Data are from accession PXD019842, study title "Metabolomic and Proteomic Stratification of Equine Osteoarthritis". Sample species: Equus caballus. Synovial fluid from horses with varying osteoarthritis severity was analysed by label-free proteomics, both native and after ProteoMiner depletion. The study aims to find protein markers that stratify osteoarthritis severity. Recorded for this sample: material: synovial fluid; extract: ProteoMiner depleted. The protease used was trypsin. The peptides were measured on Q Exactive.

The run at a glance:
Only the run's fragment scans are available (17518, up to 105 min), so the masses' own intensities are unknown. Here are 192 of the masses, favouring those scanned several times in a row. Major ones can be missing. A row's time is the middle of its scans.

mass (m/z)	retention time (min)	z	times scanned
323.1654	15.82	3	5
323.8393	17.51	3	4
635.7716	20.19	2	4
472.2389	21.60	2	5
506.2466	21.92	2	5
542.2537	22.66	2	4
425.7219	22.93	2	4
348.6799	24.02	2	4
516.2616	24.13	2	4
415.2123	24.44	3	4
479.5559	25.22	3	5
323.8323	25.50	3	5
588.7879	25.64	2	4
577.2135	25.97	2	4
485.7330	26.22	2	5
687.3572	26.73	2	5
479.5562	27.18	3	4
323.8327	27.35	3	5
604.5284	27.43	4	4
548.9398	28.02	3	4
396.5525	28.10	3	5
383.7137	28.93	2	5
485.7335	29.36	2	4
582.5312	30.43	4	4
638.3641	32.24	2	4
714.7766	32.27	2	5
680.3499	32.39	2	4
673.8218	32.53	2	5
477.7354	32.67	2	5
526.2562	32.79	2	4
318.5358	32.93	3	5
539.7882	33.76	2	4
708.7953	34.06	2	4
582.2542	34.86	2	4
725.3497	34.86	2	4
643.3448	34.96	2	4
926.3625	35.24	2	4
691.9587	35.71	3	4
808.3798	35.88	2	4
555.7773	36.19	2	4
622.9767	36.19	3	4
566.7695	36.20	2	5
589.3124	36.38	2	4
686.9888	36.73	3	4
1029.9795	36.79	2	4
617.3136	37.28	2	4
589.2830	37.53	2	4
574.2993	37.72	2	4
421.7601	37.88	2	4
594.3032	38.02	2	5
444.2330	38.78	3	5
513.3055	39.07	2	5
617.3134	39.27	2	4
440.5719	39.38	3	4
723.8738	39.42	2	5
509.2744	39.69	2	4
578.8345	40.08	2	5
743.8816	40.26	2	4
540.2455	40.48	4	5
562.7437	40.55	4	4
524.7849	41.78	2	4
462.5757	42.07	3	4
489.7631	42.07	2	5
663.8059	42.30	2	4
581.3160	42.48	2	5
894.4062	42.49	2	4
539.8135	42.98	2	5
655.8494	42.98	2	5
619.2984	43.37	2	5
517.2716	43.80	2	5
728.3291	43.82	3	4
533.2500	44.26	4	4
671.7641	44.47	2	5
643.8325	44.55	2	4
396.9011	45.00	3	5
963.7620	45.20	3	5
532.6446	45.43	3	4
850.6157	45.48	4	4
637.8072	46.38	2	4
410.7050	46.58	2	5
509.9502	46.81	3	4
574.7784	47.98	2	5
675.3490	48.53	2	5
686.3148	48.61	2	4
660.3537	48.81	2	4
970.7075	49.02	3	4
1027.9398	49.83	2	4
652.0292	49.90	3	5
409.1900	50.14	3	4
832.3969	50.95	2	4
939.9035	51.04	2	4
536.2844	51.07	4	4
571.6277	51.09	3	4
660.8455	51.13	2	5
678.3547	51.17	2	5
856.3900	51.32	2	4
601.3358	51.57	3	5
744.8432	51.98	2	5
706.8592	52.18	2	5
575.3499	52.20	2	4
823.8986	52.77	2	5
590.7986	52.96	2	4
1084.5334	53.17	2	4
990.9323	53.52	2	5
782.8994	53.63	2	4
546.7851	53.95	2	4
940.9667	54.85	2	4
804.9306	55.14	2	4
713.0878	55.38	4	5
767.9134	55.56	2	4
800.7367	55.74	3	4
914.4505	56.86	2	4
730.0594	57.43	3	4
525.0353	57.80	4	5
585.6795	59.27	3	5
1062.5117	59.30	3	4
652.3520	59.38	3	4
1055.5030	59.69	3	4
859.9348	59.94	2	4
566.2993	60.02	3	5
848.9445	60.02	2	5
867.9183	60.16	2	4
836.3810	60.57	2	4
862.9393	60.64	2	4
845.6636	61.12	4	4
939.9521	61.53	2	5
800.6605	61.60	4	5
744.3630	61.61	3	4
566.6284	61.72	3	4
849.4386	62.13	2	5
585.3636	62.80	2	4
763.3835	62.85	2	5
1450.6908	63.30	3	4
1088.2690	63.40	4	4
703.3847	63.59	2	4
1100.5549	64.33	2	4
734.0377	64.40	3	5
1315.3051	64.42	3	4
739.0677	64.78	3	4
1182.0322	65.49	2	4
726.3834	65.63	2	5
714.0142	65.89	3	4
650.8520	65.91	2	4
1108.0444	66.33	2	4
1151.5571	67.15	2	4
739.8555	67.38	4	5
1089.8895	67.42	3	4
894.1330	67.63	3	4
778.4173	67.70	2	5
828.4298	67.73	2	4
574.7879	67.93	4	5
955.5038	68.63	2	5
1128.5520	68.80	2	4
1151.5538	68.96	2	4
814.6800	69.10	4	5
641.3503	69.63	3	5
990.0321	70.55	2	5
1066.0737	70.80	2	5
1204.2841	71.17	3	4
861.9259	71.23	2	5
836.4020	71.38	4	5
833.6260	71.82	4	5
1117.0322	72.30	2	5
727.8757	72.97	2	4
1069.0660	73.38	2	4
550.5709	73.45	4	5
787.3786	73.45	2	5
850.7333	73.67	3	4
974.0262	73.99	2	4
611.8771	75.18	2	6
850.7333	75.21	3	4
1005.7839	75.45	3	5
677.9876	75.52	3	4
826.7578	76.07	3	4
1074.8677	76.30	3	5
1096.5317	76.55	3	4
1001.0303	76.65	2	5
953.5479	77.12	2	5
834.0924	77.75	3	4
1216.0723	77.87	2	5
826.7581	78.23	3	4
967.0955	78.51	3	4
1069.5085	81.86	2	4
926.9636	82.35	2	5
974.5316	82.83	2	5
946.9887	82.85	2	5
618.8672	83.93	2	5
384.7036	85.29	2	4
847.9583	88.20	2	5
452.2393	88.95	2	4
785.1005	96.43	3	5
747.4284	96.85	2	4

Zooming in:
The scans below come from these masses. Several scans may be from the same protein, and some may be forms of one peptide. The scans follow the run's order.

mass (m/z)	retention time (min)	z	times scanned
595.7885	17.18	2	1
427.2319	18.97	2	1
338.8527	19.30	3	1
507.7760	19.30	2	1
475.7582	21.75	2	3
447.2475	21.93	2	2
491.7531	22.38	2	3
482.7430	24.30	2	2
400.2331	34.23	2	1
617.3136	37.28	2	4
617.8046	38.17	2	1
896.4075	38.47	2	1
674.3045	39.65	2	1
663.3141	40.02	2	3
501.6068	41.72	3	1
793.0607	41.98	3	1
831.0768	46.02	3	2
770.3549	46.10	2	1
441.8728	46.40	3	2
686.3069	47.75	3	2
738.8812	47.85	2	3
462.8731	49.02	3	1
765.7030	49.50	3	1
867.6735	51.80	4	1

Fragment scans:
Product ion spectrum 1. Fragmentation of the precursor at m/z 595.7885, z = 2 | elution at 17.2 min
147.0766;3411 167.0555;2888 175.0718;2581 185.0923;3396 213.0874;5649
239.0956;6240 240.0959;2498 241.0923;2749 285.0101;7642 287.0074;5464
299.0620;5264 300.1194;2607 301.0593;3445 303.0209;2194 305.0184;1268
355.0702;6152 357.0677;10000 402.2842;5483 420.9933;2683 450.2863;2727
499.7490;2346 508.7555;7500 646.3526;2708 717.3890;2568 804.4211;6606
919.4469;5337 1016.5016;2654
Ions assigned:
147.08 → a2+
175.07 → b2+
300.12 → SPD internal
402.28 → y3+
499.75 → y9-H2O++
508.76 → y9++
646.35 → y5+
717.39 → y6+
804.42 → y7+
919.45 → y8+
1016.50 → y9+
What it could be:
* SSPDSAEDVRK | confident

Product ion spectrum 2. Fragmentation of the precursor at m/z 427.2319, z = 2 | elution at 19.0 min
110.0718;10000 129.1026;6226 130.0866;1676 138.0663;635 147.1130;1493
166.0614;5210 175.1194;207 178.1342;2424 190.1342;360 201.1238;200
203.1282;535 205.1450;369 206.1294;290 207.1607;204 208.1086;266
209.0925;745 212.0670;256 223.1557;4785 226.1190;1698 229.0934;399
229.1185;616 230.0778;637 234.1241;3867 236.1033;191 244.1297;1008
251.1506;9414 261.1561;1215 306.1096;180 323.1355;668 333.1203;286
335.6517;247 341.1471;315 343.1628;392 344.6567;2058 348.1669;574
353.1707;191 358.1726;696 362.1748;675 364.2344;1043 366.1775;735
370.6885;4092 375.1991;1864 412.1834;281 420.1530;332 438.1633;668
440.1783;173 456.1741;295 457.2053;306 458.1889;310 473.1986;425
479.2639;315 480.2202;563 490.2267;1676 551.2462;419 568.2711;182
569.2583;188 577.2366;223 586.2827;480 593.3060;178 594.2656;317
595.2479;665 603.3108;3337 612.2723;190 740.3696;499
Ions assigned:
110.07 → imm(H)
129.10 → y1-H2O+
130.09 → y1-NH3+
147.11 → y1+
201.12 → LD-CO internal
223.16 → a2+
229.09 → NN internal
229.12 → LD internal
230.08 → DN internal
244.13 → y2-NH3+
251.15 → b2+
261.16 → y2+
343.16 → LDN internal
358.17 → y3-NH3+
362.17 → y6-NH3++
364.23 → b3+
366.18 → HLD internal
370.69 → y6++
375.20 → y3+
457.21 → LDNN internal
473.20 → y4-NH3+
479.26 → b4+
480.22 → HLDN internal
490.23 → y4+
586.28 → y5-NH3+
593.31 → b5+
603.31 → y5+
740.37 → y6+
What it could be:
* LHLDNNK | confident

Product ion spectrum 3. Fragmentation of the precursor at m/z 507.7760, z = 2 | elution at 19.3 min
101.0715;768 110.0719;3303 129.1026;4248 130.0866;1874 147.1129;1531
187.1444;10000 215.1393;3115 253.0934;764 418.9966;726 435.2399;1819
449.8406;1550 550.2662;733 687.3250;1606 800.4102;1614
Ions assigned:
110.07 → imm(H)
129.10 → y1-H2O+
130.09 → y1-NH3+
147.11 → y1+
187.14 → a2+
215.14 → b2+
253.09 → HD internal
435.24 → y3+
550.27 → y4+
687.33 → y5+
800.41 → y6+
What it could be:
* TLLHDC(+57.02)KK | confident

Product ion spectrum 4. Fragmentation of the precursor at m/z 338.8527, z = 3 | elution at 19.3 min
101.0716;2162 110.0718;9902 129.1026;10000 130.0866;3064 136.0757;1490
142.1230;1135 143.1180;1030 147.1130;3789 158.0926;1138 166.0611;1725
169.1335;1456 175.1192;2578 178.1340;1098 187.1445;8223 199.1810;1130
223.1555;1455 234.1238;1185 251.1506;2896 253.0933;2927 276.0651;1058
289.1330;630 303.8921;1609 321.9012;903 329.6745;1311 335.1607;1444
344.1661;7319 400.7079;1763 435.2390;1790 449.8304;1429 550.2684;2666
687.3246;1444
The same neutral mass as scan 3, at another charge and at about the same time. Recurring here: that scan's y1+, y3+, y4+ and y5+.
Ions assigned:
110.07 → imm(H)
129.10 → y1-H2O+
130.09 → y1-NH3+
147.11 → y1+
187.14 → a2+
223.16 → LH-CO internal
251.15 → LH internal
253.09 → HD internal
276.07 → DC(+57.02) internal
289.13 → C(+57.02)K internal
335.16 → y5-H2O++
344.17 → y5++
400.71 → y6++
435.24 → y3+
550.27 → y4+
687.32 → y5+
What it could be:
* TLLHDC(+57.02)KK | confident

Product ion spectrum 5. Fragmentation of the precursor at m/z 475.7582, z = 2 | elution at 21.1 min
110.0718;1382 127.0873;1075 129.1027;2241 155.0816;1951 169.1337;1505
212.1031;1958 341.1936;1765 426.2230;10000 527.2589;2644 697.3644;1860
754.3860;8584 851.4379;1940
Ions assigned:
110.07 → imm(H)
127.09 → PG-CO internal
129.10 → y1-H2O+
155.08 → PG internal
169.13 → a2+
212.10 → PGG internal
341.19 → y2+
426.22 → y8++
527.26 → y4+
697.36 → y6+
754.39 → y7+
851.44 → y8+
What it could be:
* VPGGLADH(+57.02)K | leaning

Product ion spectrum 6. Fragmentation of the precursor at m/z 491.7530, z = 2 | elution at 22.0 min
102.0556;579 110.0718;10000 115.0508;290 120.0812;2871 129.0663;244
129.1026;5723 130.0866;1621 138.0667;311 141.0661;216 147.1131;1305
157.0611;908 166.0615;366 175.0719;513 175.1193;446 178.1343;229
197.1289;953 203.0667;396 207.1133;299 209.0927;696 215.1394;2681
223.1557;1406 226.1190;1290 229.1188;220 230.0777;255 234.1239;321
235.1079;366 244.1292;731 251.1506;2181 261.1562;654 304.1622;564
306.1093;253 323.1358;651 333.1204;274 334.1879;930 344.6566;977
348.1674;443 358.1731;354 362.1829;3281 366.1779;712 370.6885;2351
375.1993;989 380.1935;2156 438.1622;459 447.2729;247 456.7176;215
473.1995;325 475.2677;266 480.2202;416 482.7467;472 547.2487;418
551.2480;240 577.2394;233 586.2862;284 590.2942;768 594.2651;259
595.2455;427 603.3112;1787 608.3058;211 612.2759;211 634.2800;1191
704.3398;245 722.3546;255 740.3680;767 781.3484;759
Against scan 2, this peptide measures about 129.04 Da heavier. The peaks in common include scan 2's y1+, y2+, y3+, y5+, y6+ and y6++. Moved by the same mass: that scan's b2+ to 380.19 (b3+ here), b4+ to 608.31 (b5+ here), b5+ to 722.35 (b6+ here).
Ions assigned:
102.06 → a1+
110.07 → imm(H)
129.10 → y1-H2O+
130.09 → y1-NH3+
147.11 → y1+
215.14 → a2+
223.16 → LH-CO internal
229.12 → LD internal
230.08 → DN internal
244.13 → y2-NH3+
251.15 → LH internal
261.16 → y2+
358.17 → y3-NH3+
362.18 → b3-H2O+
366.18 → HLD internal
370.69 → y6++
375.20 → y3+
380.19 → b3+
473.20 → y4-NH3+
475.27 → b4-H2O+
480.22 → HLDN internal
482.75 → prec-H2O++
586.29 → y5-NH3+
590.29 → b5-H2O+
603.31 → y5+
608.31 → b5+
704.34 → b6-H2O+
722.35 → b6+
740.37 → y6+
What it could be:
* ELHLDNNK | confident

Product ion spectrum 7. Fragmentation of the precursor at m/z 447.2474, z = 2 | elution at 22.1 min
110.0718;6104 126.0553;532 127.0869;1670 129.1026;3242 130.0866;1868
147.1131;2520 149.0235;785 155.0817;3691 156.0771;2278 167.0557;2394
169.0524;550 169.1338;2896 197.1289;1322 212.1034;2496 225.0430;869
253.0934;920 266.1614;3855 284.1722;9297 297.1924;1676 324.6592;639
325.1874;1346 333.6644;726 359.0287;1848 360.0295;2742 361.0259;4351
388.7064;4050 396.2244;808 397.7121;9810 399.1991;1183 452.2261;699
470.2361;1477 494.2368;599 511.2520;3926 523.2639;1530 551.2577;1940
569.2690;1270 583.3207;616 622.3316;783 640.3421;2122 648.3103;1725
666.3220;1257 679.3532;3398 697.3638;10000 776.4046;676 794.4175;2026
Ions assigned:
110.07 → imm(H)
127.09 → PG-CO internal
129.10 → y1-H2O+
130.09 → y1-NH3+
147.11 → y1+
155.08 → PG internal
169.13 → a2+
197.13 → b2+
212.10 → PGG internal
253.09 → DH internal
266.16 → y2-H2O+
284.17 → y2+
325.19 → PGGL internal
388.71 → y8-H2O++
396.22 → PGGLA internal
397.71 → y8++
399.20 → y3+
452.23 → y4-H2O+
470.24 → y4+
511.25 → PGGLAD internal
583.32 → y5+
622.33 → y6-H2O+
640.34 → y6+
679.35 → y7-H2O+
697.36 → y7+
776.40 → y8-H2O+
794.42 → y8+
What it could be:
* VPGGLADHK | confident

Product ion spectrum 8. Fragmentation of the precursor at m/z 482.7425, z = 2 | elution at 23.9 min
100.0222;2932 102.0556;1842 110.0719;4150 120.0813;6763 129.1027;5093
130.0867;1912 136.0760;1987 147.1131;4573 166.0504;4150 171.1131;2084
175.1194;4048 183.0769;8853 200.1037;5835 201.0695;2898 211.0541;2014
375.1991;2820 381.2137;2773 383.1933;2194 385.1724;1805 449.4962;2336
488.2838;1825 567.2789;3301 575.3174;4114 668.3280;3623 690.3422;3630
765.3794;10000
Ions assigned:
102.06 → imm(E)
120.08 → imm(F)
129.10 → y1-H2O+
130.09 → y1-NH3+
147.11 → y1+
183.08 → b2-NH3+
200.10 → b2+
381.21 → y3+
383.19 → y7++
385.17 → PTGE internal
567.28 → y5+
668.33 → y6+
765.38 → y7+
What it could be:
* AQPTGESFK | confident

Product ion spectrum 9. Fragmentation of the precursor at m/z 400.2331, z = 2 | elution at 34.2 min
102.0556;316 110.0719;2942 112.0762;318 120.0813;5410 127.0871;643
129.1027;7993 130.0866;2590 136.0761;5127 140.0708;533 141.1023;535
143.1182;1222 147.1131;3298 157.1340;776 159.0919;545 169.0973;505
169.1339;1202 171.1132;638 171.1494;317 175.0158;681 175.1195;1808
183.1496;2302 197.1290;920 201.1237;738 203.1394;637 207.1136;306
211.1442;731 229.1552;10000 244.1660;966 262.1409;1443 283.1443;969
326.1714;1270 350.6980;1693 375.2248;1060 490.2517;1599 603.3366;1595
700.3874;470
Ions assigned:
129.10 → y1-H2O+
130.09 → y1-NH3+
147.11 → y1+
169.13 → a2+
197.13 → b2+
262.14 → y2+
326.17 → PID internal
350.70 → y6++
375.22 → y3+
490.25 → y4+
603.34 → y5+
700.39 → y6+
What it could be:
* VPIDIDK | confident

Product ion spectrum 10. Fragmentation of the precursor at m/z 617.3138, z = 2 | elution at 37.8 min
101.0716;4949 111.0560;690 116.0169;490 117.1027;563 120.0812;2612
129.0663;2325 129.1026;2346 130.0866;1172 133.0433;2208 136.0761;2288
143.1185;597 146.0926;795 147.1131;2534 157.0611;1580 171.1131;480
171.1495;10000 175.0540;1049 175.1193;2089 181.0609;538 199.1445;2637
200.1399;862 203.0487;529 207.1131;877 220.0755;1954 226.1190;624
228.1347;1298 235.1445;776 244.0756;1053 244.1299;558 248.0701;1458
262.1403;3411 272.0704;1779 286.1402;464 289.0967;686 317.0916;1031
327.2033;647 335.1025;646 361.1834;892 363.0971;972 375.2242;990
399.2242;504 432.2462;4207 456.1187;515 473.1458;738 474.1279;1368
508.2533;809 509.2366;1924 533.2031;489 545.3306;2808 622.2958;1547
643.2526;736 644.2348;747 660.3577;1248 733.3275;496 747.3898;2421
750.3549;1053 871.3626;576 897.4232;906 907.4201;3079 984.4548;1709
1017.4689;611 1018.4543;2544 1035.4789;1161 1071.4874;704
Ions assigned:
101.07 → imm(Q)
129.10 → y1-H2O+
130.09 → y1-NH3+
133.04 → imm(C(cam))
143.12 → LG-CO internal
147.11 → y1+
171.11 → LG internal
171.15 → a2+
199.14 → b2+
200.14 → VQ-CO internal
228.13 → VQ internal
244.13 → y2-H2O+
262.14 → y2+
286.14 → DLG internal
289.10 → QC(+57.02) internal
327.20 → b3+
363.10 → C(+57.02)SD internal
375.22 → y3+
399.22 → DLGL internal
432.25 → y4+
509.24 → y9-H2O++
545.33 → y5+
660.36 → y6+
747.39 → y7+
907.42 → y8+
1017.47 → y9-H2O+
1018.45 → y9-NH3+
1035.48 → y9+
What it could be:
* VVQC(+57.02)SDLGLDK | confident
Likely interfering peptide: C(+57.02)SSFQNFGER, charge 2, m/z 616.26; its peaks: y1+ 175.12, b2+ 248.07, b3+ 335.10, y3+ 361.18, y4+ 508.25, y5+ 622.30, y6+ 750.35, y7+ 897.42, y8+ 984.45, y9+ 1071.49

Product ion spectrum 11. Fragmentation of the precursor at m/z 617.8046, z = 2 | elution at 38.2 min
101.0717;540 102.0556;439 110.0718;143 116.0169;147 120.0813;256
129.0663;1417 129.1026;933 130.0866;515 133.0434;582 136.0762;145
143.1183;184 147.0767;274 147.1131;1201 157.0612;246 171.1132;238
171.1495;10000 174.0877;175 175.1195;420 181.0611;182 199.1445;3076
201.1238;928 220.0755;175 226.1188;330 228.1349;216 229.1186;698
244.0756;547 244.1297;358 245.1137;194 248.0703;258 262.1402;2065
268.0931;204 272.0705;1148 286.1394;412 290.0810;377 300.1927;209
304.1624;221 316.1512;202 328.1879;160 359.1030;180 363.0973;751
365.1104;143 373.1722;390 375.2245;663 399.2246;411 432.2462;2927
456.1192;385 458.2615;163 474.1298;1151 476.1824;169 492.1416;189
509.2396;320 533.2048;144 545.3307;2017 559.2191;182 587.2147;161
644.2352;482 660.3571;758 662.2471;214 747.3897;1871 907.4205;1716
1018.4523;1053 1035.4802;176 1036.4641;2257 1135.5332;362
Relative to scan 10, this peptide measures about 0.98 Da heavier. The peaks in common include that scan's y1+, y2+, y3+, y4+, y5+, y6+, y7+ and y8+. Shifted by that mass: scan 10's b3+ to 328.19, y9+ to 1036.46.
Ions assigned:
129.10 → y1-H2O+
130.09 → y1-NH3+
133.04 → imm(C(cam))
143.12 → LG-CO internal
147.11 → y1+
171.11 → LG internal
171.15 → a2+
199.14 → b2+
201.12 → VQ(+0.98)-CO internal
220.08 → C(+57.02)S-CO internal
229.12 → VQ(+0.98) internal
244.13 → y2-H2O+
245.11 → y2-NH3+
248.07 → C(+57.02)S internal
262.14 → y2+
286.14 → DLG internal
290.08 → Q(+0.98)C(+57.02) internal
300.19 → a3+
316.15 → SDL internal
328.19 → b3+
363.10 → C(+57.02)SD internal
373.17 → SDLG internal
375.22 → y3+
399.22 → DLGL internal
432.25 → y4+
476.18 → VQ(+0.98)C(+57.02)S internal
492.14 → Q(+0.98)C(+57.02)SD internal
545.33 → y5+
660.36 → y6+
747.39 → y7+
907.42 → y8+
1018.45 → y9-H2O+
1036.46 → y9+
1135.53 → y10+
What it could be:
* VVQ(+0.98)C(+57.02)SDLGLDK | confident

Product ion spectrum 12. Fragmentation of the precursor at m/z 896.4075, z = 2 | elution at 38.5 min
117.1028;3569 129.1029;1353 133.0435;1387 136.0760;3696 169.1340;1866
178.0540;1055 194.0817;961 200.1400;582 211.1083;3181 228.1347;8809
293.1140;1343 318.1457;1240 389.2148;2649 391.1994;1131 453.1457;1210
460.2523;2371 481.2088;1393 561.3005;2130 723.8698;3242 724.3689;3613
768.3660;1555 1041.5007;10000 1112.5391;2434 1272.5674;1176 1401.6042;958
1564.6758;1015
Ions assigned:
129.10 → y1-H2O+
133.04 → imm(C(cam))
136.08 → imm(Y)
200.14 → a2+
211.11 → b2-NH3+
228.13 → b2+
293.11 → YE internal
318.15 → PGY internal
389.21 → y4+
391.20 → b3+
453.15 → YEC(+57.02) internal
460.25 → y5+
481.21 → PGYY internal
561.30 → y6+
724.37 → y7+
1041.50 → y10+
1112.54 → y11+
1272.57 → y12+
1401.60 → y13+
1564.68 → y14+
What it could be:
* VQYEC(+57.02)APGYYTAGGQK | confident

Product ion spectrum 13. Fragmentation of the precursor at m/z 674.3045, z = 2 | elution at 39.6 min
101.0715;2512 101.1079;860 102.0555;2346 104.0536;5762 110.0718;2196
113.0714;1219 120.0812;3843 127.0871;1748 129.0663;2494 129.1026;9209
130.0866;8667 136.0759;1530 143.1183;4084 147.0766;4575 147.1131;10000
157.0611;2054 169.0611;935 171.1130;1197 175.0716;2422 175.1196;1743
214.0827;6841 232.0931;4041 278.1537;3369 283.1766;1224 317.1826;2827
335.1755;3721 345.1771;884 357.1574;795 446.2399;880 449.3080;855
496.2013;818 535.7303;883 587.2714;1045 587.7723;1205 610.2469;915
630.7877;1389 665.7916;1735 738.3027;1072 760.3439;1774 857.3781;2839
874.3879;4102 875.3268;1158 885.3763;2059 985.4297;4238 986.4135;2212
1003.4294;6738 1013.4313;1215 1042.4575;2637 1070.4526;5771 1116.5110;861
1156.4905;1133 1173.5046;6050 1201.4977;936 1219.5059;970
Ions assigned:
101.07 → imm(Q)
101.11 → imm(K)
104.05 → imm(M)
120.08 → imm(F)
129.07 → GA internal
129.10 → y1-H2O+
130.09 → y1-NH3+
143.12 → GI-CO internal
147.08 → a2+
147.11 → y1+
157.06 → b2-H2O+
171.11 → GI internal
175.07 → b2+
214.08 → b3-H2O+
232.09 → b3+
278.15 → y2+
317.18 → a4+
335.18 → y3+
345.18 → b4+
496.20 → b5+
587.27 → y11++
587.77 → y11++ isotope
610.25 → b6+
630.79 → y12++
665.79 → prec-NH3++
738.30 → b8+
857.38 → a9+
885.38 → b9+
985.43 → a10+
1003.43 → y9+
1013.43 → b10+
1042.46 → a11+
1070.45 → b11+
1116.51 → y10+
1173.50 → a12+
1201.50 → b12+
What it could be:
* SSGIENGAFQGMK with a sodium ion in place of a proton (+21.982 Da); the site is not settled | fairly confident

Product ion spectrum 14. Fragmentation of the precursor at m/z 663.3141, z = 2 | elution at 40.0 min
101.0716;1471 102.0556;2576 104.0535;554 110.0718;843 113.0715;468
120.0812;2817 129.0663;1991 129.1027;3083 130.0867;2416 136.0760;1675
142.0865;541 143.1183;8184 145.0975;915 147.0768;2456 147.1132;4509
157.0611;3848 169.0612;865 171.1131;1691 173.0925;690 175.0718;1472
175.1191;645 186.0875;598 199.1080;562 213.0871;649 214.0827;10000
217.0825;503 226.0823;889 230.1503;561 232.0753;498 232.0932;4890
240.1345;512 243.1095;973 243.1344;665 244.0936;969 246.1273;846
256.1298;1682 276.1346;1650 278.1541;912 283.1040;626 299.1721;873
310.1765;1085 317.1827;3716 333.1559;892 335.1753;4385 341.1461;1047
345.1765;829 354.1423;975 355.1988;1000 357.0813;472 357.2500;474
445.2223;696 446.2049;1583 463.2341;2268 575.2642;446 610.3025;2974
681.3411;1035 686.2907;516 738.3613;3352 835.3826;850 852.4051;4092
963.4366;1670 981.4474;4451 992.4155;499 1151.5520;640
Against scan 13, this peptide measures about 21.98 Da lighter. The peaks in common include that scan's b2+, b3+, b4+, y1+, y2+ and y3+. Shifted by that mass: that scan's y9+ to 981.45.
Ions assigned:
101.07 → imm(Q)
102.06 → imm(E)
104.05 → imm(M)
120.08 → imm(F)
129.07 → GA internal
129.10 → y1-H2O+
130.09 → y1-NH3+
143.12 → GI-CO internal
147.08 → a2+
147.11 → y1+
157.06 → b2-H2O+
171.11 → GI internal
175.07 → b2+
186.09 → QG internal
214.08 → b3-H2O+
226.08 → EN-H2O internal
232.09 → b3+
243.11 → NGA internal
243.13 → IE internal
244.09 → EN internal
276.13 → FQ internal
278.15 → y2+
317.18 → a4+
333.16 → FQG internal
335.18 → y3+
345.18 → b4+
445.22 → y4-H2O+
446.20 → y4-NH3+
463.23 → y4+
610.30 → y5+
681.34 → y6+
738.36 → y7+
835.38 → y8-NH3+
852.41 → y8+
963.44 → y9-H2O+
981.45 → y9+
1151.55 → y11+
What it could be:
* SSGIENGAFQGMK | confident

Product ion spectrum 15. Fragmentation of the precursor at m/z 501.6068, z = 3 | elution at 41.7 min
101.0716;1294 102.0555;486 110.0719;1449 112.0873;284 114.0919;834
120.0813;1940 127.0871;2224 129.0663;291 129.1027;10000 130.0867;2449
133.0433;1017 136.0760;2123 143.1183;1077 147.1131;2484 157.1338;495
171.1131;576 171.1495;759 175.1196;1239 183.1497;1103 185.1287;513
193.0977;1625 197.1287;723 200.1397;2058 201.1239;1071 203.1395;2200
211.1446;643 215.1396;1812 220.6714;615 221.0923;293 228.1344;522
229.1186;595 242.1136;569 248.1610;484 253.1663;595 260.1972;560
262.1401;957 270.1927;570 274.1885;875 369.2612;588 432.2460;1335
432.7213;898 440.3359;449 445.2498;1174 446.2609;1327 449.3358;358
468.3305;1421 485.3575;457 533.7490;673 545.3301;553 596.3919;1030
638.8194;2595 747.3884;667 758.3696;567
Relative to scan 10, this peptide measures about 269.19 Da heavier. Recurring here: that scan's y1+, y2+, y4+, y5+ and y7+. Moved by the same mass: that scan's b2+ to 468.33 (b4+ here), b3+ to 596.39 (b5+ here).
Ions assigned:
101.07 → imm(Q)
112.09 → imm(R-NH3)
127.09 → b2-NH3++
129.10 → y1-H2O+
130.09 → y1-NH3+
133.04 → imm(C(cam))
147.11 → y1+
253.17 → b2-NH3+
262.14 → y2+
270.19 → b2+
369.26 → b3+
432.25 → y4+
440.34 → a4+
468.33 → b4+
545.33 → y5+
596.39 → b5+
747.39 → y7+
What it could be:
* LRVVQC(+57.02)SDLGLDK | confident

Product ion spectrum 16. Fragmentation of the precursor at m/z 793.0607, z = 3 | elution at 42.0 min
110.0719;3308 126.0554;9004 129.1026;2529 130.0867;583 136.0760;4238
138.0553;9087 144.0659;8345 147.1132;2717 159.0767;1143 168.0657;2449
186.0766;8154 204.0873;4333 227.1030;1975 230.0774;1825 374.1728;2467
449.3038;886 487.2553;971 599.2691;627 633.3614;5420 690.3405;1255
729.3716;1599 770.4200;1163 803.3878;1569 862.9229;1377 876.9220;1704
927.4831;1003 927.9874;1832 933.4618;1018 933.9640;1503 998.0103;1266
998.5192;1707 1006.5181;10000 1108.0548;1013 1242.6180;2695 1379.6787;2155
Ions assigned:
110.07 → imm(H)
129.10 → y1-H2O+
130.09 → y1-NH3+
138.06 → oxonium HexNAc fragment
144.07 → oxonium HexNAc fragment
147.11 → y1+
159.08 → b2+
168.07 → oxonium HexNAc-2H2O
186.08 → oxonium HexNAc-H2O
204.09 → oxonium HexNAc
227.10 → PE internal
374.17 → PEF internal
487.26 → PEFL internal
633.36 → y5+
690.34 → b13++
770.42 → y6+
803.39 → b15++
876.92 → b16++
927.48 → y16++
927.99 → y16++ isotope
933.46 → b17++
933.96 → b17++ isotope
1006.52 → Y0++
1108.05 → Y1++
1242.62 → b12+
1379.68 → b13+
What it could be:
* ASPTRPSSMVVEHPEFLK with O-linked sugar of composition HexNAc1Hex1 (+365.132 Da); the site is not settled | fairly confident

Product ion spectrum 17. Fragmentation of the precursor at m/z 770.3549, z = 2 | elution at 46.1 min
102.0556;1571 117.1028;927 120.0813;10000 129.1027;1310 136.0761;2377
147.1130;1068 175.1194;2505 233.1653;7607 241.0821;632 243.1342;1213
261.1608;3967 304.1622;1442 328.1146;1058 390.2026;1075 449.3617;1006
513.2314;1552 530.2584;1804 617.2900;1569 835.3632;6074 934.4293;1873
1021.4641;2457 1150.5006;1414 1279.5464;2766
Ions assigned:
102.06 → imm(E)
120.08 → imm(F)
175.12 → y1+
233.17 → a2+
243.13 → LE internal
261.16 → b2+
304.16 → y2+
390.20 → b3+
513.23 → y4-NH3+
530.26 → y4+
617.29 → y5+
835.36 → y7+
934.43 → y8+
1021.46 → y9+
1150.50 → y10+
1279.55 → y11+
What it could be:
* FLEESVSMSPEER | confident

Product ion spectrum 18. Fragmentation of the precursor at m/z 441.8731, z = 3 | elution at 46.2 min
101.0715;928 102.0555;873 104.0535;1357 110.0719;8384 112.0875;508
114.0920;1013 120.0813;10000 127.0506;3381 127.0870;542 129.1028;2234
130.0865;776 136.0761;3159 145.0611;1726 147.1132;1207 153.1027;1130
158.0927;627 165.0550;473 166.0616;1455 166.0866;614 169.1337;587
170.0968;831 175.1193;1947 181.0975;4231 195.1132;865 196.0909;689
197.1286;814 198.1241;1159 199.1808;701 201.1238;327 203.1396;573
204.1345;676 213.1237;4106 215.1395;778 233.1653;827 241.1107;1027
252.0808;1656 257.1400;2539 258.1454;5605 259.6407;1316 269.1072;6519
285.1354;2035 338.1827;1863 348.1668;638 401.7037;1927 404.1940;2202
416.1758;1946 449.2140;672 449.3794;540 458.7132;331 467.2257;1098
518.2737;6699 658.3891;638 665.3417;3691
Ions assigned: none
What it could be: none found

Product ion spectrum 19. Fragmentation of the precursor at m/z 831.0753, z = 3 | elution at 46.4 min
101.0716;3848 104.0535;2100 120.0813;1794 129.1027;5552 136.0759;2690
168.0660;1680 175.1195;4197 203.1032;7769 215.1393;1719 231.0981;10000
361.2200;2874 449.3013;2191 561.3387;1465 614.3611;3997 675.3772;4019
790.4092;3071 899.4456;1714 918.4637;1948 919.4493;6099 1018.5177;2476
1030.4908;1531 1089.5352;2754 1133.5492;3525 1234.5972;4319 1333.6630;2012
Ions assigned:
101.07 → imm(Q)
104.05 → imm(M)
175.12 → y1+
203.10 → a2+
231.10 → b2+
361.22 → y3+
561.34 → y5+
675.38 → y6+
790.41 → y7+
899.45 → b8+
919.45 → y8+
1018.52 → y9+
1030.49 → b9+
1133.55 → y10+
1234.60 → y11+
1333.66 → y12+
What it could be:
* TEIDKPSQMQVTDVQ(+0.98)DNSISVR | confident

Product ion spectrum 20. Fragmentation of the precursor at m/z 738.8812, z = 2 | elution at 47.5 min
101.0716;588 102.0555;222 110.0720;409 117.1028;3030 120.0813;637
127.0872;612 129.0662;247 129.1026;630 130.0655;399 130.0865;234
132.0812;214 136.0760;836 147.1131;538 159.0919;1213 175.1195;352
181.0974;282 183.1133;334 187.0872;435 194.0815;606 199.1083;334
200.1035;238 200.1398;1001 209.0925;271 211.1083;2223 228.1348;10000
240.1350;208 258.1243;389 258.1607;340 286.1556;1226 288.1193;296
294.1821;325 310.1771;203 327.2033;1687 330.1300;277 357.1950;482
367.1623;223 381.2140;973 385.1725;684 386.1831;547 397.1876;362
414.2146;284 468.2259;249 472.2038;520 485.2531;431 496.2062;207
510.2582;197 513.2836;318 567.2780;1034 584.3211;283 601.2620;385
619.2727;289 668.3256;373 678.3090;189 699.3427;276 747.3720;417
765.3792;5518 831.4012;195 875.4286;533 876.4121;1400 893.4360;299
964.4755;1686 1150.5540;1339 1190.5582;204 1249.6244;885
Relative to scan 8, the neutral mass is about 512.28 Da heavier. Recurring here: that scan's y1+, y3+, y5+, y6+ and y7+.
Ions assigned:
101.07 → imm(Q)
102.06 → imm(E)
120.08 → imm(F)
129.10 → y1-H2O+
130.09 → y1-NH3+
147.11 → y1+
159.09 → imm(W)
181.10 → PT-H2O internal
199.11 → PT internal
200.10 → AQ internal
200.14 → a2+
211.11 → b2-NH3+
228.13 → b2+
258.12 → WA internal
258.16 → VW-CO internal
286.16 → VW internal
288.12 → TGE internal
294.18 → y2+
310.18 → b3-NH3+
327.20 → b3+
357.20 → VWA internal
381.21 → y3+
385.17 → PTGE internal
386.18 → WAQ internal
414.21 → QVW internal
472.20 → PTGES internal
485.25 → QVWA internal
510.26 → y4+
513.28 → b4+
567.28 → y5+
584.32 → b5+
619.27 → PTGESF internal
668.33 → y6+
747.37 → y7-H2O+
765.38 → y7+
875.43 → y8-H2O+
876.41 → y8-NH3+
893.44 → y8+
964.48 → y9+
1150.55 → y10+
1249.62 → y11+
What it could be:
* VQVWAQPTGESFK | confident

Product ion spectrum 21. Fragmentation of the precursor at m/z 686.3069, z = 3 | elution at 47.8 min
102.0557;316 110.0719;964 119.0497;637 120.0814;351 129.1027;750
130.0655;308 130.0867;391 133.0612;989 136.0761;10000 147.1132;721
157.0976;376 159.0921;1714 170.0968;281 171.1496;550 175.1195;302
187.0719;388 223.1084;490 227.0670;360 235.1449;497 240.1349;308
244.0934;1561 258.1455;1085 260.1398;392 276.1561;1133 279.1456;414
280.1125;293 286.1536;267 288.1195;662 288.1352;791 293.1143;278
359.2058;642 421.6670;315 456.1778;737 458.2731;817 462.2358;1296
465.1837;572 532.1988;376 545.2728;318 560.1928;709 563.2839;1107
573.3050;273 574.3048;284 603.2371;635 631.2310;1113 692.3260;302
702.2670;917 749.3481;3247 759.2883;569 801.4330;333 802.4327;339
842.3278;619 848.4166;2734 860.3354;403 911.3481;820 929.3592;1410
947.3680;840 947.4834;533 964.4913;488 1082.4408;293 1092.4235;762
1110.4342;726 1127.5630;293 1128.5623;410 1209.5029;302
Ions assigned:
102.06 → imm(E)
110.07 → imm(H)
120.08 → imm(F)
129.10 → y1-H2O+
130.09 → y1-NH3+
136.08 → imm(Y)
147.11 → y1+
157.10 → VG internal
159.09 → imm(W)
187.07 → GE internal
223.11 → y3-NH3++
258.15 → y2-H2O+
260.14 → TW-CO internal
276.16 → y2+
280.11 → a2+
288.12 → GET internal
288.14 → TW internal
421.67 → b8-H2O++
462.24 → y3+
465.18 → b9-H2O++
532.20 → a4+
545.27 → y4-H2O+
560.19 → b4+
563.28 → y4+
603.24 → a5+
631.23 → b5+
692.33 → y5+
702.27 → b6+
749.35 → y6+
759.29 → b7+
842.33 → b8-H2O+
848.42 → y7+
860.34 → b8+
929.36 → b9-H2O+
947.37 → b9+
947.48 → y8+
1082.44 → a10+
1092.42 → b10-H2O+
1110.43 → b10+
1209.50 → b11+
What it could be:
* C(+57.02)FDHAAGTSYVVGETWEK | confident

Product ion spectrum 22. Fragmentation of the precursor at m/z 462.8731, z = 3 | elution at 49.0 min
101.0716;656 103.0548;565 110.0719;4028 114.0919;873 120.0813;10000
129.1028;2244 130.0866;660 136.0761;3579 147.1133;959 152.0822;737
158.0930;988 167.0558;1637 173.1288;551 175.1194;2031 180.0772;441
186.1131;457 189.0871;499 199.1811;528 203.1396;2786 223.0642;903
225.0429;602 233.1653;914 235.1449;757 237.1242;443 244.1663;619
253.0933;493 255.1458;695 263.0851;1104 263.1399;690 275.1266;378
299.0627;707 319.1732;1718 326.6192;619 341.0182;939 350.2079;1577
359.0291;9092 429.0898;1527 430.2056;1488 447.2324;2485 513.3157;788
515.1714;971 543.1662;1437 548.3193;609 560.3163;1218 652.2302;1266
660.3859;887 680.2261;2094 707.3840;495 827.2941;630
Ions assigned:
101.07 → imm(Q)
110.07 → imm(H)
120.08 → imm(F)
158.09 → y1-NH3+
175.12 → y1+
253.09 → DH internal
263.09 → a2+
275.13 → HH internal
319.17 → y3+
430.21 → y4-NH3+
447.23 → y4+
515.17 → a4+
543.17 → b4+
560.32 → y5+
652.23 → a5+
680.23 → b5+
707.38 → y6+
827.29 → b6+
What it could be:
* C(+39.99)FDHHFLQGSR | leaning

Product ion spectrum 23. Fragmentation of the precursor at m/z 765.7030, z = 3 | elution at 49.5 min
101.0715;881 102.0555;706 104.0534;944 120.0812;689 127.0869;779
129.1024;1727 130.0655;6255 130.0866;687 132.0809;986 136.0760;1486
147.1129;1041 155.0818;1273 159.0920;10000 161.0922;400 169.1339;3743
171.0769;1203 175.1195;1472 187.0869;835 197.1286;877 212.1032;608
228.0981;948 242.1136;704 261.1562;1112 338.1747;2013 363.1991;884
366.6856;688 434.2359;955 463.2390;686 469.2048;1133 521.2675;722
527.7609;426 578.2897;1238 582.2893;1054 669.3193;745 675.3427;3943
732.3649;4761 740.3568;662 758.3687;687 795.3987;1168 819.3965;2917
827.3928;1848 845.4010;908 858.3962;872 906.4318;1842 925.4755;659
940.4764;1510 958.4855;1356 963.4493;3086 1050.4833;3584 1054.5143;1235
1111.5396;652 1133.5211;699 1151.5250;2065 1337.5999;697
Ions assigned:
127.09 → a2+
155.08 → b2+
159.09 → imm(W)
175.12 → y1+
212.10 → GPG internal
242.11 → b3+
338.17 → y7++
363.20 → y3+
366.69 → y8++
434.24 → y4+
469.20 → b6-H2O+
521.27 → y5+
578.29 → y6+
582.29 → b7-H2O+
675.34 → y7+
732.36 → y8+
740.36 → b9-H2O+
758.37 → b9+
819.40 → y9+
827.39 → b10-H2O+
845.40 → b10+
906.43 → y10+
940.48 → b11-H2O+
958.49 → b11+
963.45 → y11+
1050.48 → y12+
1133.52 → y13-H2O+
1151.53 → y13+
1337.60 → y14+
What it could be:
* PGSSGTLSASIWTSGSSGPGSASTR | confident

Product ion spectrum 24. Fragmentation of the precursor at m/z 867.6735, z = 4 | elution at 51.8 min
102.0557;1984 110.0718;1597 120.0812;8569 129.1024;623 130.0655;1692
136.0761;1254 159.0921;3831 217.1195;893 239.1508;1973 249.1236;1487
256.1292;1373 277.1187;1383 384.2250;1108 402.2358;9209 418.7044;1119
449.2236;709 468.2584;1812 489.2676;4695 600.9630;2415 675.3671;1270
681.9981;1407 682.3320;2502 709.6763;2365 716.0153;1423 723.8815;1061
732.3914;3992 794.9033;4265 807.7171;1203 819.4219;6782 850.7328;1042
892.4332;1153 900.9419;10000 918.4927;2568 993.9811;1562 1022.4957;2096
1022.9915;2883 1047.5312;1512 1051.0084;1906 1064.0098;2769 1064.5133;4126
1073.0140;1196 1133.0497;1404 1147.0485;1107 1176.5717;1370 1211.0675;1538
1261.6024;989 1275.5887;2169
Ions assigned:
102.06 → imm(E)
110.07 → imm(H)
120.08 → imm(F)
129.10 → y1-H2O+
159.09 → imm(W)
239.15 → b2-NH3+
249.12 → TF internal
256.13 → PGT internal
277.12 → FE internal
384.23 → y4-H2O+
402.24 → y4+
418.70 → b8++
468.26 → b4+
489.27 → y5+
600.96 → b17+++
675.37 → y7+
682.00 → b19+++
682.33 → b19+++ isotope
732.39 → y8+
794.90 → b15++
807.72 → b22+++
819.42 → y9+
850.73 → b23+++
892.43 → b17-NH3++
900.94 → b17++
918.49 → y10+
993.98 → b18++
1022.50 → b19++
1022.99 → b19++ isotope
1047.53 → y11+
1064.01 → b20-H2O++
1064.51 → b20-NH3++
1073.01 → b20++
1176.57 → y12+
1211.07 → b22++
1275.59 → b23++
What it could be:
* VRPDSSGHGNTRPINPDWGTFEEVSGSVSPGTK | fairly confident

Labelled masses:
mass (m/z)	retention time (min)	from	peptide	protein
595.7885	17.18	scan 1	SSPDSAEDVRK	AHSG
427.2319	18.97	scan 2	LHLDNNK	DCN (or a close relative)
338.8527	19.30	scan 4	TLLHDC(+57.02)KK	CNDP2
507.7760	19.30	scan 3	TLLHDC(+57.02)KK	CNDP2
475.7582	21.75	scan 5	VPGGLADH(+57.02)K (uncertain)	DCN, if the peptide is right
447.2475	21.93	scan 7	VPGGLADHK	DCN
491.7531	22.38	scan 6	ELHLDNNK	DCN (or a close relative)
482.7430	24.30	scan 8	AQPTGESFK	AHSG
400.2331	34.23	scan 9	VPIDIDK	NUCB2
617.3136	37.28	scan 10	VVQC(+57.02)SDLGLDK	DCN
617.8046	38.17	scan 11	VVQ(+0.98)C(+57.02)SDLGLDK	DCN
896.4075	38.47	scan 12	VQYEC(+57.02)APGYYTAGGQK	F13B
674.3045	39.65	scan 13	SSGIENGAFQGMK with a sodium ion in place of a proton (+21.982 Da); the site is not settled	DCN
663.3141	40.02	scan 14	SSGIENGAFQGMK	DCN
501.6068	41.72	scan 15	LRVVQC(+57.02)SDLGLDK	DCN
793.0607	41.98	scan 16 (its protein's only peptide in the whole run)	ASPTRPSSMVVEHPEFLK + O-linked sugar of composition HexNAc1Hex1 (+365.132 Da) (site open)	GSN (rests on one peptide)
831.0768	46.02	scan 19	TEIDKPSQMQVTDVQ(+0.98)DNSISVR	FN1
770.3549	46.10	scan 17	FLEESVSMSPEER	Ubiquitin carboxyl-terminal hydrolase (A0A9R1SJZ0)
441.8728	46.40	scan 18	unlabelled	-
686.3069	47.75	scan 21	C(+57.02)FDHAAGTSYVVGETWEK	FN1
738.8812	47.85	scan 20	VQVWAQPTGESFK	AHSG
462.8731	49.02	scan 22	C(+39.99)FDHHFLQGSR (uncertain)	F13B, if the peptide is right
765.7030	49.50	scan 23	PGSSGTLSASIWTSGSSGPGSASTR	FGA
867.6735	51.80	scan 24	VRPDSSGHGNTRPINPDWGTFEEVSGSVSPGTK	FGA

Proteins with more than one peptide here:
- Scans 1, 8 and 20: 3 peptides of Alpha-2-HS-glycoprotein (AHSG, A0A5F5Q0V8). These scans cover residues 66-78 and 133-143 of its 363 residues.
- Scans 2, 6, 7, 10, 11, 13, 14 and 15: 6 peptides of Decorin (DCN, O46542). These scans cover residues 63-75, 189-201, 274-281 and 285-293 of its 360 residues. 2 of the peptides could also come from a close relative. Scan 5 may belong here too.
- Scans 19 and 21: 2 peptides of Fibronectin (FN1, Q28377). These scans cover residues 186-203 and 1631-1652 of its 2477 residues.
- Scans 23 and 24: 2 peptides of Fibrinogen alpha chain (FGA, A0A3Q2HTG2). These scans cover residues 387-411 and 499-531 of its 733 residues.